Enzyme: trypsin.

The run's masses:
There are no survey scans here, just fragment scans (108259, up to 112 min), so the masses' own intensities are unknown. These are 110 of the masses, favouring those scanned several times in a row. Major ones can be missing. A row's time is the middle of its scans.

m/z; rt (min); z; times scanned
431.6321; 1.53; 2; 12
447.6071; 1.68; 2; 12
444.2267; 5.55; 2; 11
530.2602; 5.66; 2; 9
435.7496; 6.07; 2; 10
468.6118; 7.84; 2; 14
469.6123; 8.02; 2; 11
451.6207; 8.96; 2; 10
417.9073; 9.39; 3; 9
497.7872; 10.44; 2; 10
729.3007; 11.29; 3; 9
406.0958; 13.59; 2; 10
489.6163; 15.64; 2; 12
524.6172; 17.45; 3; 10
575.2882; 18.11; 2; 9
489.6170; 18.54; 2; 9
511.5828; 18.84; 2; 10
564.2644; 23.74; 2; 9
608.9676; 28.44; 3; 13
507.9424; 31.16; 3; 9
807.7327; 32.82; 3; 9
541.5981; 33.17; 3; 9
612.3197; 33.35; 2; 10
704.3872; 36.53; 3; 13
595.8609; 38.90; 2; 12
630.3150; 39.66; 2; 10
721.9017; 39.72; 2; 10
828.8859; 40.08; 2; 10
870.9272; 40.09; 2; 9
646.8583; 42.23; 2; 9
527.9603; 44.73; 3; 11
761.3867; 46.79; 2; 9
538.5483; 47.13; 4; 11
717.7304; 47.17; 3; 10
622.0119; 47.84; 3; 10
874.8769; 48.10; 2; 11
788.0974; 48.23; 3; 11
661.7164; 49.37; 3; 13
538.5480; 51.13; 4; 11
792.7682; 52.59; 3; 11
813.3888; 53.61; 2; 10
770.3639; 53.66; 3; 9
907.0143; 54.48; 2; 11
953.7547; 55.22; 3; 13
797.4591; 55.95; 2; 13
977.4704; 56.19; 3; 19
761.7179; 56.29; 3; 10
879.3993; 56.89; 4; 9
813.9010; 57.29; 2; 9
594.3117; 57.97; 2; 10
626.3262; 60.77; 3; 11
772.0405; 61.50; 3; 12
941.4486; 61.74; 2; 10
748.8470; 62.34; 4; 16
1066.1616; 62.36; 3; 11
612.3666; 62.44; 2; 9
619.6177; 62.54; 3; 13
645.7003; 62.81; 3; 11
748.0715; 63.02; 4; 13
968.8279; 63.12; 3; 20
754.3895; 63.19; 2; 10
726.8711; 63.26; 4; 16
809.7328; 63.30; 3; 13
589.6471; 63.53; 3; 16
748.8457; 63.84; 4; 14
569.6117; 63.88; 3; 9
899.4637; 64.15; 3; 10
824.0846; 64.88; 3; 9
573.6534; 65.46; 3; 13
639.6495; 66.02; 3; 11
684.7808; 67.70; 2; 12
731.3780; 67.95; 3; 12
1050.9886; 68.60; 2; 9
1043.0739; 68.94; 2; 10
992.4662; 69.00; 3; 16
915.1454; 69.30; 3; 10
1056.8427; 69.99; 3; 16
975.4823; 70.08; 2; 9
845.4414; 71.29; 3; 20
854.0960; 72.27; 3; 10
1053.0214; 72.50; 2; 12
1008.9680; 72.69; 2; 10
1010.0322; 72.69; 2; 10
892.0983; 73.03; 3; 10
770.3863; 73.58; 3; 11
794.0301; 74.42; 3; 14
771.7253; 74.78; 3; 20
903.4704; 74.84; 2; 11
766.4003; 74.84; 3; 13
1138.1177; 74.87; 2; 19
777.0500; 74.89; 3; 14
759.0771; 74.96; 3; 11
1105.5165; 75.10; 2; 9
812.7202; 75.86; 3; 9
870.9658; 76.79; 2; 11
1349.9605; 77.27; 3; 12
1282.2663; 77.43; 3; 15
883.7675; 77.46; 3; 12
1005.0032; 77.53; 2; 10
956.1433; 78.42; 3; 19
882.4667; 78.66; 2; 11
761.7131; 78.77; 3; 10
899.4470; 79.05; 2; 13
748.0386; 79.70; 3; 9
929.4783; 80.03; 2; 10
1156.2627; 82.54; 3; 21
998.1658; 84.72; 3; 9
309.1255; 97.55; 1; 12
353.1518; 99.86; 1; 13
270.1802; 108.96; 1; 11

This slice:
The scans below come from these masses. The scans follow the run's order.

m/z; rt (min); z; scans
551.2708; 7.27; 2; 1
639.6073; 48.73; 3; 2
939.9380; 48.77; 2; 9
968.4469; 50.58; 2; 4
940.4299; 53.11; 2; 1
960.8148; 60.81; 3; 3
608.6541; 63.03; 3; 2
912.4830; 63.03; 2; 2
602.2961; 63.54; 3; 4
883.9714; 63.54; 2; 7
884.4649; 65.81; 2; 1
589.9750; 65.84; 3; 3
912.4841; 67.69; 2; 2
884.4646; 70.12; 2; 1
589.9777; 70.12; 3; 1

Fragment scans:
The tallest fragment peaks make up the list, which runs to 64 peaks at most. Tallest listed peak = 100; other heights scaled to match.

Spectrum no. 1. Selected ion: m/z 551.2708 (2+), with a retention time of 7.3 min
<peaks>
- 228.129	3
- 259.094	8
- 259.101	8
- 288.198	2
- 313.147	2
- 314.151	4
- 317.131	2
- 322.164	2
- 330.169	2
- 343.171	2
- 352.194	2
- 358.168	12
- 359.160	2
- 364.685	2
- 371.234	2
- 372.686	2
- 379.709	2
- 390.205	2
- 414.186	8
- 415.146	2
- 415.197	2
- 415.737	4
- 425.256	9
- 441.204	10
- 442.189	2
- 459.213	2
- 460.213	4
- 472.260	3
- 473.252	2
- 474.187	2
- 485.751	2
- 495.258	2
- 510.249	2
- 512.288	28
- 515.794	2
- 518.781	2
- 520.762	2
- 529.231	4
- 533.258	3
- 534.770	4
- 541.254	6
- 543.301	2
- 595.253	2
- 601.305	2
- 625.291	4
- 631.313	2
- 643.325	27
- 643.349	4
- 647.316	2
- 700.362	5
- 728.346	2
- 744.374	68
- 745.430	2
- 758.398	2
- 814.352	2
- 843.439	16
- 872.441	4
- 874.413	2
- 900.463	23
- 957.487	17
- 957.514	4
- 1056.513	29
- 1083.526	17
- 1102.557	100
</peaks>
Candidates, best first:
- [Carbamidomethyl]-SGGVTMSHLR 85%
- none of these 15%
Peak annotations:
259.101: b3
288.198: y2
322.164: y5^2
358.168: b4
372.686: y6^2
425.256: y3
441.204: b5-H2O
459.213: b5
495.258: y4-NH3
512.288: y4
643.325: y5
744.374: y6
814.352: b8
843.439: y7
900.463: y8
957.487: y9

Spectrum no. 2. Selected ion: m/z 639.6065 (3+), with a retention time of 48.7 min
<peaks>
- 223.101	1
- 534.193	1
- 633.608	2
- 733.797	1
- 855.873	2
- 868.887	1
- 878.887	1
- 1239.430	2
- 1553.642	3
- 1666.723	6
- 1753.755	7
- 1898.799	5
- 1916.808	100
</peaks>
Candidates, best first:
- YSISNTAEYGDYITGPK plus a calcium ion in place of two protons (+37.947 Da), site not determined 40%
- none of these 60%
Peak annotations:
633.608: p-H2O^3
733.797: y13^2
1239.430: b11
1553.642: y14
1666.723: y15
1753.755: y16
1916.808: p

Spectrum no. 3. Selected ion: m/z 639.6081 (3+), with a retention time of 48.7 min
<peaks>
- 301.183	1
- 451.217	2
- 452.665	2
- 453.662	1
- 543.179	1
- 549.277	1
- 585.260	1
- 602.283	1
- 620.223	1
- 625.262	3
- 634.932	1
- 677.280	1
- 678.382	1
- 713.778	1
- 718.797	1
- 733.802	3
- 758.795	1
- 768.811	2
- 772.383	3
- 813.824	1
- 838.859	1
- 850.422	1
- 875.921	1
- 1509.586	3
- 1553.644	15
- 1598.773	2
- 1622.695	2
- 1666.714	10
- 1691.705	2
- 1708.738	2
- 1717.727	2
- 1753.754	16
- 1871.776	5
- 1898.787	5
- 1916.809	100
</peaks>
Candidates, best first:
- YSISNTAEYGDYITGPK, carrying a calcium ion in place of two protons (+37.947 Da) at an undetermined site 40%
- none of these 60%
Peak annotations:
301.183: y3
451.217: b4
678.382: y6
733.802: y13^2
768.811: y14-NH3^2
850.422: y8
1553.644: y14
1666.714: y15
1753.754: y16
1916.809: p

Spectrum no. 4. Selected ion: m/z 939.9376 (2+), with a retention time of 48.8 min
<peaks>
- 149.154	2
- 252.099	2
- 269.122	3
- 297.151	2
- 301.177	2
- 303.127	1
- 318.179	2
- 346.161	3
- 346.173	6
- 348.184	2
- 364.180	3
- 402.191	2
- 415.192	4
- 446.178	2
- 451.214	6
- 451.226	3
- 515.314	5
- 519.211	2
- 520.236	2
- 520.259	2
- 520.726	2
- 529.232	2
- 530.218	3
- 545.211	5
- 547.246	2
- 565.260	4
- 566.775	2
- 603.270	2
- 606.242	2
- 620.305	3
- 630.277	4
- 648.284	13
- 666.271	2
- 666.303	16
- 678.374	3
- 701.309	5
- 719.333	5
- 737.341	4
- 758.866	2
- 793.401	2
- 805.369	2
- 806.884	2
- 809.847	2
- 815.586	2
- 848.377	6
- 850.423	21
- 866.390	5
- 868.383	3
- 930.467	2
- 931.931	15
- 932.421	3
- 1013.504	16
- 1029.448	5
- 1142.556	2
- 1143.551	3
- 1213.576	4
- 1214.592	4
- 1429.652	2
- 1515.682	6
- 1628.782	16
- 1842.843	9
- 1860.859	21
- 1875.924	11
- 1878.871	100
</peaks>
Candidates, best first:
- YSISNTAEYGDYITGPK 99%
Peak annotations:
303.127: int. SNT
346.173: b3-H2O
364.180: b3
451.214: b4
515.314: y5
547.246: b5-H2O
565.260: b5
648.284: b6-H2O
666.303: b6
678.374: y6
719.333: b7-H2O
737.341: b7
793.401: y7
848.377: b8-H2O
850.423: y8
866.390: b8
1013.504: y9
1029.448: b9
1213.576: y11
1515.682: y14
1628.782: y15
1878.871: p

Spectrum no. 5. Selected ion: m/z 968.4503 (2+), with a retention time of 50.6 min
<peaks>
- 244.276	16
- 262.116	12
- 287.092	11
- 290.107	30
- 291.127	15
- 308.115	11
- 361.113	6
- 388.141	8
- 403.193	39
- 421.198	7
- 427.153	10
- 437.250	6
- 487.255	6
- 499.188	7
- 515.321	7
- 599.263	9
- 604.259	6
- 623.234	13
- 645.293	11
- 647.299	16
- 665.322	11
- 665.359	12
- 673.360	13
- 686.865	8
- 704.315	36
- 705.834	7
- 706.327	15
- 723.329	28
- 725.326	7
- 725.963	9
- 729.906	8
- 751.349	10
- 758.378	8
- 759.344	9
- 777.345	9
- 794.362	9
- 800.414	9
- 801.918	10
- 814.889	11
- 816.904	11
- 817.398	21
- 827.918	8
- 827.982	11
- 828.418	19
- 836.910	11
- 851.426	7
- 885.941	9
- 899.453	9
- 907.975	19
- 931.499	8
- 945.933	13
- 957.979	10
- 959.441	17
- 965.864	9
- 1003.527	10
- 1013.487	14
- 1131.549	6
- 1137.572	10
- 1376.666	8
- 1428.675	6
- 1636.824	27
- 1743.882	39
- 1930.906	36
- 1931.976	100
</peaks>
Candidates, best first:
- [Carbamidomethyl]-YSISNTAEYGDYITGPK 40%
- none of these 60%
Peak annotations:
403.193: b3-H2O
515.321: y5
705.834: y13-H2O^2
706.327: y13-NH3^2
723.329: b6
777.345: b7-NH3
794.362: b7
814.889: y15^2
959.441: p-H2O^2
1013.487: y9
1428.675: y13

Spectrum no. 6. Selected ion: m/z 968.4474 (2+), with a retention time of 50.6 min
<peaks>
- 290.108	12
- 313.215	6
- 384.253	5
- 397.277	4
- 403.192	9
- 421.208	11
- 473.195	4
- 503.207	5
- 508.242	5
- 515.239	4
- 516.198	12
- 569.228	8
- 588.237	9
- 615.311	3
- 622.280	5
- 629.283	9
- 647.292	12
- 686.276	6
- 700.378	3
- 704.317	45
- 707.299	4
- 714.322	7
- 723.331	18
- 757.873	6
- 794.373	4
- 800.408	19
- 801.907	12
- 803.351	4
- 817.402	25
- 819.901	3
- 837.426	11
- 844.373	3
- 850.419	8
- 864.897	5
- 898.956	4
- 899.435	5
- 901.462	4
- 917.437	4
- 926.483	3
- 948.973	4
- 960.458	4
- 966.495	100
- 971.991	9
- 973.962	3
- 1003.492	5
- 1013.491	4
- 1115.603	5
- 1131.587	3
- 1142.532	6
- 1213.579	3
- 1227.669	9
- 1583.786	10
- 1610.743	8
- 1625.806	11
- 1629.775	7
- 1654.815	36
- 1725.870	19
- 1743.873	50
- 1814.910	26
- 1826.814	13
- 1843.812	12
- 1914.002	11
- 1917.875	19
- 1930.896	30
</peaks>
Candidates, best first:
- [Carbamidomethyl]-YSISNTAEYGDYITGPK 40%
- none of these 60%
Peak annotations:
290.108: b2-H2O
403.192: b3-H2O
421.208: b3
508.242: b4
622.280: b5
723.331: b6
794.373: b7
850.419: y8
1013.491: y9
1142.532: y10
1213.579: y11
1610.743: y15-H2O

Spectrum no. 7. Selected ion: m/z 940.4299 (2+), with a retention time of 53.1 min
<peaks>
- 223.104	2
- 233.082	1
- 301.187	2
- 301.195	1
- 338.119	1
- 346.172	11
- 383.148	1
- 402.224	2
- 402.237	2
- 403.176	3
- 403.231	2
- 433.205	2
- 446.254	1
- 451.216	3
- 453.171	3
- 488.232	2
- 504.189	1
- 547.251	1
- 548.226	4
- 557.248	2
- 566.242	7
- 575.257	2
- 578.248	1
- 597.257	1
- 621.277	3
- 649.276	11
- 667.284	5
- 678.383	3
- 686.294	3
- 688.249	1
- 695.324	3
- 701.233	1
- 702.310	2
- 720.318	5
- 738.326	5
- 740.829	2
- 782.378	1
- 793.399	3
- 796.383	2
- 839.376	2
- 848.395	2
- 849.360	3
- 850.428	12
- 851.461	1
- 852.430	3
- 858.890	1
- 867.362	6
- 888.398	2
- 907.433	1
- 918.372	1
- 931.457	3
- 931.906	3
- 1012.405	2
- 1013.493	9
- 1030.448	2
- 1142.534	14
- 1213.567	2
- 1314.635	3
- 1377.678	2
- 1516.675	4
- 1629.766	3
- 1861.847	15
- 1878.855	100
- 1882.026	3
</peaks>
Against scan 4, the neutral mass is about 0.98 Da heavier. Recurring here: that scan's b4, y6, y7, y8, y9 and y11. Shifted by that mass: scan 4's b5 to 566.242, b6 to 667.284, b7 to 738.326, b8 to 867.362, b9 to 1030.448.
Candidates, best first:
- YSISN[Deamidated]TAEYGDYITGPK 99%
Peak annotations:
223.104: a2
301.187: y3
346.172: b3-H2O
402.237: y4
433.205: b4-H2O
451.216: b4
548.226: b5-H2O
566.242: b5
649.276: b6-H2O
667.284: b6
678.383: y6
720.318: b7-H2O
738.326: b7
793.399: y7
839.376: a8
849.360: b8-H2O
850.428: y8
858.890: y16^2
867.362: b8
931.906: p-NH3^2
1013.493: y9
1030.448: b9
1142.534: y10
1213.567: y11
1314.635: y12
1516.675: y14
1629.766: y15

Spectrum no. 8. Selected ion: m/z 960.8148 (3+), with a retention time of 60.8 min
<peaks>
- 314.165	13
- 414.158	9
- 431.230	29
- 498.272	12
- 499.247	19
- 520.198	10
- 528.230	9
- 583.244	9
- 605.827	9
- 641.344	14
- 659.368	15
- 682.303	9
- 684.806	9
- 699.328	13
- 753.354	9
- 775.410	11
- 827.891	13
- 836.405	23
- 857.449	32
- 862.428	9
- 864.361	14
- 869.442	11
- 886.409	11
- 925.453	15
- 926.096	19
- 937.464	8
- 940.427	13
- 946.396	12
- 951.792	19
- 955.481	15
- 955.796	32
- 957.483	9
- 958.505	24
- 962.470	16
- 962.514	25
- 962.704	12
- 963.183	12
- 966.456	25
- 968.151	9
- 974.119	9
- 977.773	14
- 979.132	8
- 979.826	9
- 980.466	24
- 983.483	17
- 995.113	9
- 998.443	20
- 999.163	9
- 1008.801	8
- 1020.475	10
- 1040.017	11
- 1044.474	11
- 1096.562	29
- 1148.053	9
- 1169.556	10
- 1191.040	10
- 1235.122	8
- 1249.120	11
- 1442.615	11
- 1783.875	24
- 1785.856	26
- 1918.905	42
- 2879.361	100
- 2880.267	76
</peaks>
Candidates, best first:
- DVVANAEGQVIIGEVNQDATAQNIQQR 90%
Peak annotations:
431.230: y3
499.247: b5
641.344: y5-NH3
682.303: b7-NH3
699.328: b7
827.891: y15-NH3^2
836.405: y15^2
857.449: y7
955.481: a10
958.505: y8
966.456: b10-NH3
983.483: b10
1096.562: b11

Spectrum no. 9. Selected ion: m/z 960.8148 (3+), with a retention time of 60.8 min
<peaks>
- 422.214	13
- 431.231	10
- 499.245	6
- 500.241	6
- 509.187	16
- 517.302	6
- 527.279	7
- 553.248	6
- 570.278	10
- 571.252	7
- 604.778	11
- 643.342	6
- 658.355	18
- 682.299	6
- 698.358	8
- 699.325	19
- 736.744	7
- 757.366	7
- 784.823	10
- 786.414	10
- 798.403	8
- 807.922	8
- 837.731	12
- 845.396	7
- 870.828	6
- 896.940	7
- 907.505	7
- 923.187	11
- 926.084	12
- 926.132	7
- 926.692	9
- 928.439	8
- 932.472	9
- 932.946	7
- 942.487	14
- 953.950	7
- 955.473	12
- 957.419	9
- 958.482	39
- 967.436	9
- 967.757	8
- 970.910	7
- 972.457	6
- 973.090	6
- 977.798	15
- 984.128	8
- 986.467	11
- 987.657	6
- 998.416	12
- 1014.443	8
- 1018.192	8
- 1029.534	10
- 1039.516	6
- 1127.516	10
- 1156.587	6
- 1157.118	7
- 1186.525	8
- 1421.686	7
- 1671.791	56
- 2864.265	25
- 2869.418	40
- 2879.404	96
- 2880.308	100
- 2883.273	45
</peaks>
Same precursor as scan 8 and at about the same time. The peaks in common include that scan's b5, b7 and y3.
Candidates, best first:
- DVVANAEGQVIIGEVNQDATAQNIQQR 90%
Peak annotations:
431.231: y3
499.245: b5
570.278: b6
658.355: y5
682.299: b7-NH3
699.325: b7
786.414: y6
1029.534: y9
1671.791: y15

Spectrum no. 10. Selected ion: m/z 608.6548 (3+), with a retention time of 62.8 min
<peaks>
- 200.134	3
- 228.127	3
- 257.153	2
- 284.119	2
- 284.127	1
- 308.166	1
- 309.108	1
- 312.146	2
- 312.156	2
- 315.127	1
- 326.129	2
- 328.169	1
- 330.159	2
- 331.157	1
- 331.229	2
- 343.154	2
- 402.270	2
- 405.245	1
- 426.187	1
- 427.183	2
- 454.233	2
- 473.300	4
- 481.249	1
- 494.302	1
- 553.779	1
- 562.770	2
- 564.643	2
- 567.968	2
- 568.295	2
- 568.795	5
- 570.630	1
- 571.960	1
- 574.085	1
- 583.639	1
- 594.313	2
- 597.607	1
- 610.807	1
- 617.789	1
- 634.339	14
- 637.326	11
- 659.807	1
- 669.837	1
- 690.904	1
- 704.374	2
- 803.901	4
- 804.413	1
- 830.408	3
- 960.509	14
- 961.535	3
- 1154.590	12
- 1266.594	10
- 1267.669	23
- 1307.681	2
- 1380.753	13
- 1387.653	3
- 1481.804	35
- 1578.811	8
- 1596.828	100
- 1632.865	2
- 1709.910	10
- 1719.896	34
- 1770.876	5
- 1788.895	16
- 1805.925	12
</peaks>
Candidates, best first:
- NLDTLLH[Carbamidomethyl]PQFDAAALK 75%
- none of these 25%
Peak annotations:
326.129: b3-NH3
331.229: y3
402.270: y4
427.183: b4-NH3
473.300: y5
568.795: y10-H2O^2
634.339: y11^2
960.509: y9
1154.590: y10
1267.669: y11
1380.753: y12
1481.804: y13
1578.811: y14-H2O
1596.828: y14
1709.910: y15

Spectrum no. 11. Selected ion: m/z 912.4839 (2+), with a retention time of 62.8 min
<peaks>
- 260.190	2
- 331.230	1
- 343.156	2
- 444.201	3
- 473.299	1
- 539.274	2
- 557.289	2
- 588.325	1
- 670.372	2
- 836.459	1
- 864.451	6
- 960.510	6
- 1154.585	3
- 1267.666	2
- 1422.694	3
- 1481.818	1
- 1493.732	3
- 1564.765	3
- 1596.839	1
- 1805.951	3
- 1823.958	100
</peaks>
Candidates, best first:
- NLDTLLH[Carbamidomethyl]PQFDAAALK 90%
Peak annotations:
260.190: y2
331.230: y3
343.156: b3
444.201: b4
473.299: y5
539.274: b5-H2O
557.289: b5
588.325: y6
670.372: b6
836.459: a7
864.451: b7
960.510: y9
1154.585: y10
1267.666: y11
1422.694: b12
1481.818: y13
1493.732: b13
1564.765: b14
1596.839: y14
1823.958: p

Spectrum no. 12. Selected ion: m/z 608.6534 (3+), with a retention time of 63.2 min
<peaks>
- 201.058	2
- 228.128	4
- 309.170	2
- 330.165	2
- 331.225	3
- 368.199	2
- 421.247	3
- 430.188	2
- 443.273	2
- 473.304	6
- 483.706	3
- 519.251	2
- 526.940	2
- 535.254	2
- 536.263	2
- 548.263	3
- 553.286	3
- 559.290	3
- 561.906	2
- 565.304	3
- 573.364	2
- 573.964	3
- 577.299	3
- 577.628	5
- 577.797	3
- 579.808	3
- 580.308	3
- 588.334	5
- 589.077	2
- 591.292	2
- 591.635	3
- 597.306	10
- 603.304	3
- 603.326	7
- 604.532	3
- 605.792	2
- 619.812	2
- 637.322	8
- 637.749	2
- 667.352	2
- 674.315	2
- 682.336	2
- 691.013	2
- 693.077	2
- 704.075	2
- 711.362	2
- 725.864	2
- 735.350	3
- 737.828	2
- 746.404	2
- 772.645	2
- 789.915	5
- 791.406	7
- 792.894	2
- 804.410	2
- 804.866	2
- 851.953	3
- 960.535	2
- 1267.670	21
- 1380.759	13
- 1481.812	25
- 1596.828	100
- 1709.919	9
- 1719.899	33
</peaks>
The same neutral mass as scan 11, at another charge and at about the same time. Recurring here: that scan's y3, y5, y6, y11, y13 and y14.
Candidates, best first:
- NLDTLLH[Carbamidomethyl]PQFDAAALK 70%
- none of these 30%
Peak annotations:
330.165: int. LDT
331.225: y3
368.199: y7^2
473.304: y5
577.797: y10^2
588.334: y6
789.915: y14-H2O^2
1267.670: y11
1380.759: y12
1481.812: y13
1596.828: y14
1709.919: y15

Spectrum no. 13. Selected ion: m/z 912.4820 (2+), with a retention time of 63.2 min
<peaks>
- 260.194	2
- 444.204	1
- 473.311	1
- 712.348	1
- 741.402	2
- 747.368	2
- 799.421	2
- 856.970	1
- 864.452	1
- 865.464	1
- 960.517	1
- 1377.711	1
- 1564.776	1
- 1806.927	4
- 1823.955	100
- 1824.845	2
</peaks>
Candidates, best first:
- NLDTLLH[Carbamidomethyl]PQFDAAALK 35%
- none of these 65%
Peak annotations:
260.194: y2
444.204: b4
473.311: y5
741.402: y13^2
747.368: b13^2
864.452: b7
960.517: y9
1564.776: b14
1823.955: p

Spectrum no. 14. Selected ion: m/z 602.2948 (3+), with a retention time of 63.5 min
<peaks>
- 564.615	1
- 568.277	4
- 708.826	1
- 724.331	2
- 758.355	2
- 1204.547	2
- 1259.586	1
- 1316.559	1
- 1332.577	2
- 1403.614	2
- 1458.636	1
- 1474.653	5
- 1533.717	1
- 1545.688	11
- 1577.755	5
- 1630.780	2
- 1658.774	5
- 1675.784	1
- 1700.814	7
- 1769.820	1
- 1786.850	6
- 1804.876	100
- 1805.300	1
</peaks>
Candidates, best first:
- NLDTLLHPQFDAAALK with a calcium ion in place of two protons (+37.947 Da); the site is not settled 35%
- none of these 65%
Peak annotations:
1332.577: b11
1403.614: b12
1474.653: b13
1545.688: b14
1577.755: y14
1630.780: a15
1658.774: b15
1804.876: p

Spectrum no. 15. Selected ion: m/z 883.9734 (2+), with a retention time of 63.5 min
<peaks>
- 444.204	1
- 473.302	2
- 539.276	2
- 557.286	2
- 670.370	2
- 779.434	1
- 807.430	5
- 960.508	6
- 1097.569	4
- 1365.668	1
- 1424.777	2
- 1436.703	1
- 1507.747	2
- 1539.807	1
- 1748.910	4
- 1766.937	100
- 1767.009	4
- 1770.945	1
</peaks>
Compared with scan 11, the neutral mass is about 57.02 Da lighter. Shared peaks include that scan's b4, b5, b6, y5 and y9. Moved by the same mass: scan 11's b7 to 807.430, b12 to 1365.668, b13 to 1436.703, b14 to 1507.747, y10 to 1097.569.
Candidates, best first:
- NLDTLLHPQFDAAALK 99%
Peak annotations:
444.204: b4
473.302: y5
539.276: b5-H2O
557.286: b5
670.370: b6
779.434: a7
807.430: b7
960.508: y9
1097.569: y10
1365.668: b12
1424.777: y13
1436.703: b13
1507.747: b14
1539.807: y14
1766.937: p

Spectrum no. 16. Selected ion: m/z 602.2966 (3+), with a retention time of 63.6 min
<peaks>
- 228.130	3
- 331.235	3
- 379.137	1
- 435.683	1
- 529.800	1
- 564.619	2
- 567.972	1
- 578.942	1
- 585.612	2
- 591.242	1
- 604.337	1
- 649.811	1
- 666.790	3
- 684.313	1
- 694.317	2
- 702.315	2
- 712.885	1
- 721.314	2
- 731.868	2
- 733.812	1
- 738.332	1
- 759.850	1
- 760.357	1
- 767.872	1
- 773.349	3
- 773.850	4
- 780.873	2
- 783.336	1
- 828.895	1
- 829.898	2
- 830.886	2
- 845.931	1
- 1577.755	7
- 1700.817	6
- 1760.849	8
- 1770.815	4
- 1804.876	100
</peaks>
Candidates, best first:
- NLDTLLHPQFDAAALK with a calcium ion in place of two protons (+37.947 Da); the site is not settled 90%
Peak annotations:
228.130: b2
331.235: y3
666.790: b11^2
702.315: b12^2
731.868: y13^2
773.349: y7
780.873: y14-NH3^2
829.898: b15^2
845.931: y15^2
1577.755: y14
1804.876: p

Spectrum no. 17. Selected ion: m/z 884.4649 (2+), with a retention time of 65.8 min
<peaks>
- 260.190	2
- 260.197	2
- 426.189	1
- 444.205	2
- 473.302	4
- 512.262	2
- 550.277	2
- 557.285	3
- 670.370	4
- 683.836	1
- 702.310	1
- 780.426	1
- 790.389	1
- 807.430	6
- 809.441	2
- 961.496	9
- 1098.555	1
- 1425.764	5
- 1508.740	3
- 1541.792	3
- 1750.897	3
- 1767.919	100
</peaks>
Relative to scan 15, the neutral mass is about 0.98 Da heavier. The peaks in common include that scan's b4, b5, b6, b7 and y5. Moved by the same mass: that scan's b14 to 1508.740, y9 to 961.496, y10 to 1098.555, y13 to 1425.764.
Candidates, best first:
- NLDTLLHPQ[Deamidated]FDAAALK 95%
Peak annotations:
260.197: y2
426.189: b4-H2O
444.205: b4
473.302: y5
557.285: b5
670.370: b6
683.836: b12^2
790.389: b7-NH3
807.430: b7
961.496: y9
1098.555: y10
1425.764: y13
1508.740: b14
1767.919: p

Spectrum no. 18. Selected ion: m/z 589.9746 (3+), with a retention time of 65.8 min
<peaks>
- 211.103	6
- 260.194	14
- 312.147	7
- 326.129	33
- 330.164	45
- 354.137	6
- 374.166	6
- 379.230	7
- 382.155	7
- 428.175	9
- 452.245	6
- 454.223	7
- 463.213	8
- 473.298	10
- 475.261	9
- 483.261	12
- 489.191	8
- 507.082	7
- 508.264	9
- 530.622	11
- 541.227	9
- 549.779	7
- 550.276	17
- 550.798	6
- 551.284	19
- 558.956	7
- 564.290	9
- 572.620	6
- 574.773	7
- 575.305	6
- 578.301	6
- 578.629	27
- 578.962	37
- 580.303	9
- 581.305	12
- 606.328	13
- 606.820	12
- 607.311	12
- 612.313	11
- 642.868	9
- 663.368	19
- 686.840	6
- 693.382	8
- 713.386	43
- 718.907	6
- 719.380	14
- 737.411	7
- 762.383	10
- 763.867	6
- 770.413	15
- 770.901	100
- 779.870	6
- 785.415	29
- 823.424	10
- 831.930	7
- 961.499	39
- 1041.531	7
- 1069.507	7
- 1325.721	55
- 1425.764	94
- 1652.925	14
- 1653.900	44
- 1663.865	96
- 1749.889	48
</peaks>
The same neutral mass as scan 17, at another charge and at about the same time. The peaks in common include that scan's y2, y9 and y13.
Candidates, best first:
- NLDTLLHPQ[Deamidated]FDAAALK 75%
- none of these 25%
Peak annotations:
260.194: y2
326.129: b3-NH3
330.164: int. LDT
508.264: b9-H2O^2
549.779: y10^2
606.328: y11^2
713.386: y13^2
762.383: y14-NH3^2
770.901: y14^2
961.499: y9
1425.764: y13
1653.900: y15

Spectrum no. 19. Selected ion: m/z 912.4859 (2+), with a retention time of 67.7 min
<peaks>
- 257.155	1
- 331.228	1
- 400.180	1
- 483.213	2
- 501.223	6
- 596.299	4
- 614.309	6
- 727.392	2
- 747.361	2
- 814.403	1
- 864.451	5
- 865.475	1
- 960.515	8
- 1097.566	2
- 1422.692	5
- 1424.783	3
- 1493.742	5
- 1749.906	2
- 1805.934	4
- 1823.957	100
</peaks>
Candidates, best first:
- [Carbamidomethyl]-NLDTLLHPQFDAAALK 40%
- none of these 60%
Peak annotations:
257.155: a2
331.228: y3
400.180: b3
483.213: b4-H2O
501.223: b4
596.299: b5-H2O
614.309: b5
727.392: b6
747.361: b13^2
864.451: b7
960.515: y9
1097.566: y10
1422.692: b12
1424.783: y13
1493.742: b13
1823.957: p

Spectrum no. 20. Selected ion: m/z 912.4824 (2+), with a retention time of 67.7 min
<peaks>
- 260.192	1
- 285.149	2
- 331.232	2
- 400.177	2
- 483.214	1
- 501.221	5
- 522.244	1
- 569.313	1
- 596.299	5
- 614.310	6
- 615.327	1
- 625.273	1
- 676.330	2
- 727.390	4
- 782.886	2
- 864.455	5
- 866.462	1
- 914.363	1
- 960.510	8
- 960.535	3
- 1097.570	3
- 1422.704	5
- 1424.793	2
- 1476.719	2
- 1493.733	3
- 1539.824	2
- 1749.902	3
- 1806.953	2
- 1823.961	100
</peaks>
The same precursor as scan 11, but 5 min later. A modification may sit on another residue here, which would move the fragments between the two sites. The peaks in common include scan 11's b7, b12, b13, y2, y3 and y9.
Candidates, best first:
- [Carbamidomethyl]-NLDTLLHPQFDAAALK 75%
- none of these 25%
Peak annotations:
260.192: y2
285.149: b2
331.232: y3
400.177: b3
483.214: b4-H2O
501.221: b4
596.299: b5-H2O
614.310: b5
676.330: b11^2
727.390: b6
782.886: b14^2
864.455: b7
960.510: y9
1097.570: y10
1422.704: b12
1424.793: y13
1476.719: b13-NH3
1493.733: b13
1539.824: y14
1823.961: p

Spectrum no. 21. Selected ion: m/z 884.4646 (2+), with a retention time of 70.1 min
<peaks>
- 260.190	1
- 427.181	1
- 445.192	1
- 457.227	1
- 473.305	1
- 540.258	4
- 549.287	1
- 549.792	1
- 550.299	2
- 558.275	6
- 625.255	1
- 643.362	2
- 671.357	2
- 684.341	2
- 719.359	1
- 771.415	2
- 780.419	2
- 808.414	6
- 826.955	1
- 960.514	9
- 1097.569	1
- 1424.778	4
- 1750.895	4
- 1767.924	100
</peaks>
Compared with scan 15, the neutral mass is about 0.98 Da heavier. Recurring here: scan 15's y5, y9, y10 and y13. Shifted by that mass: scan 15's b4 to 445.192, b5 to 558.275, b6 to 671.357, b7 to 808.414.
Candidates, best first:
- N[Deamidated]LDTLLHPQFDAAALK 98%
Peak annotations:
427.181: b4-H2O
445.192: b4
473.305: y5
540.258: b5-H2O
549.287: y10^2
549.792: y10^2+i
558.275: b5
643.362: a6
671.357: b6
719.359: b13^2
780.419: a7
808.414: b7
826.955: y15^2
960.514: y9
1097.569: y10
1424.778: y13
1767.924: p

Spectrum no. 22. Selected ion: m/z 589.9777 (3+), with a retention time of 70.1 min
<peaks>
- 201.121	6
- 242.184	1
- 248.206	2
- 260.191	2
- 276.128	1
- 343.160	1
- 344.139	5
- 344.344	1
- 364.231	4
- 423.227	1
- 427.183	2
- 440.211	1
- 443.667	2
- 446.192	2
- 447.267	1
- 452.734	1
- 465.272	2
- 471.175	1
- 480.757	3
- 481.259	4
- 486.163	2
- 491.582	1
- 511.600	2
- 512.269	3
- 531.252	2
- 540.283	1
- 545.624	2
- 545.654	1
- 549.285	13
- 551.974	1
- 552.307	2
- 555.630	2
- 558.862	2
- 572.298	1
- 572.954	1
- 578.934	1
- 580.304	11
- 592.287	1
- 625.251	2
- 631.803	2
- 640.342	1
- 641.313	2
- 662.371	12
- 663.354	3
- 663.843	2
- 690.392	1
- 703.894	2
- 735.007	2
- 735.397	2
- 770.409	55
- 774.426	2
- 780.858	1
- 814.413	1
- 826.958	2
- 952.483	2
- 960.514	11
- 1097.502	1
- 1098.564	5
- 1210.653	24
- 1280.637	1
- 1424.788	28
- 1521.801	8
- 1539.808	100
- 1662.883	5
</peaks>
The same neutral mass as scan 21, at another charge and at about the same time. Shared peaks include that scan's y9, y10^2, y13 and y15^2.
Candidates, best first:
- N[Deamidated]LDTLLHPQFDAAALK 70%
- NLDTLLHPQFDAAALK with an M+1 precursor 25%
Either deamidation, or the instrument picked a heavier isotope.
Peak annotations, taking the likeliest candidate:
201.121: a2
242.184: y2-H2O
260.191: y2
344.139: b3
364.231: int. LLH
423.227: y8-H2O^2
427.183: b4-H2O
480.757: y9^2
540.283: y10-H2O^2
549.285: y10^2
662.371: y12^2
703.894: y13-H2O^2
735.397: y7
770.409: y14^2
826.958: y15^2
960.514: y9
1210.653: y11
1424.788: y13
1521.801: y14-H2O
1539.808: y14

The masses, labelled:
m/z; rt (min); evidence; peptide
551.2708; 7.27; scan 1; [Carbamidomethyl]-SGGVTMSHLR
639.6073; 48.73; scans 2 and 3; YSISNTAEYGDYITGPK with a calcium ion in place of two protons (+37.947 Da); the site is not settled (only a guess)
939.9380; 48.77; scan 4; YSISNTAEYGDYITGPK
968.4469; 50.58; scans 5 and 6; [Carbamidomethyl]-YSISNTAEYGDYITGPK (only a guess)
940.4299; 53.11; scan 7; YSISN[Deamidated]TAEYGDYITGPK
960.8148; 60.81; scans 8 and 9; DVVANAEGQVIIGEVNQDATAQNIQQR
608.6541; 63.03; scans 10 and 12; NLDTLLH[Carbamidomethyl]PQFDAAALK (uncertain)
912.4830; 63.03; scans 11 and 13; NLDTLLH[Carbamidomethyl]PQFDAAALK
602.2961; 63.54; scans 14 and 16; NLDTLLHPQFDAAALK with a calcium ion in place of two protons (+37.947 Da); the site is not settled
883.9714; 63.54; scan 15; NLDTLLHPQFDAAALK
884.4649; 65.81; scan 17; NLDTLLHPQ[Deamidated]FDAAALK
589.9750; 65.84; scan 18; NLDTLLHPQ[Deamidated]FDAAALK (uncertain)
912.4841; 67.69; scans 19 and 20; [Carbamidomethyl]-NLDTLLHPQFDAAALK (uncertain)
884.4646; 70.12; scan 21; N[Deamidated]LDTLLHPQFDAAALK
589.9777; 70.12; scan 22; N[Deamidated]LDTLLHPQFDAAALK (uncertain)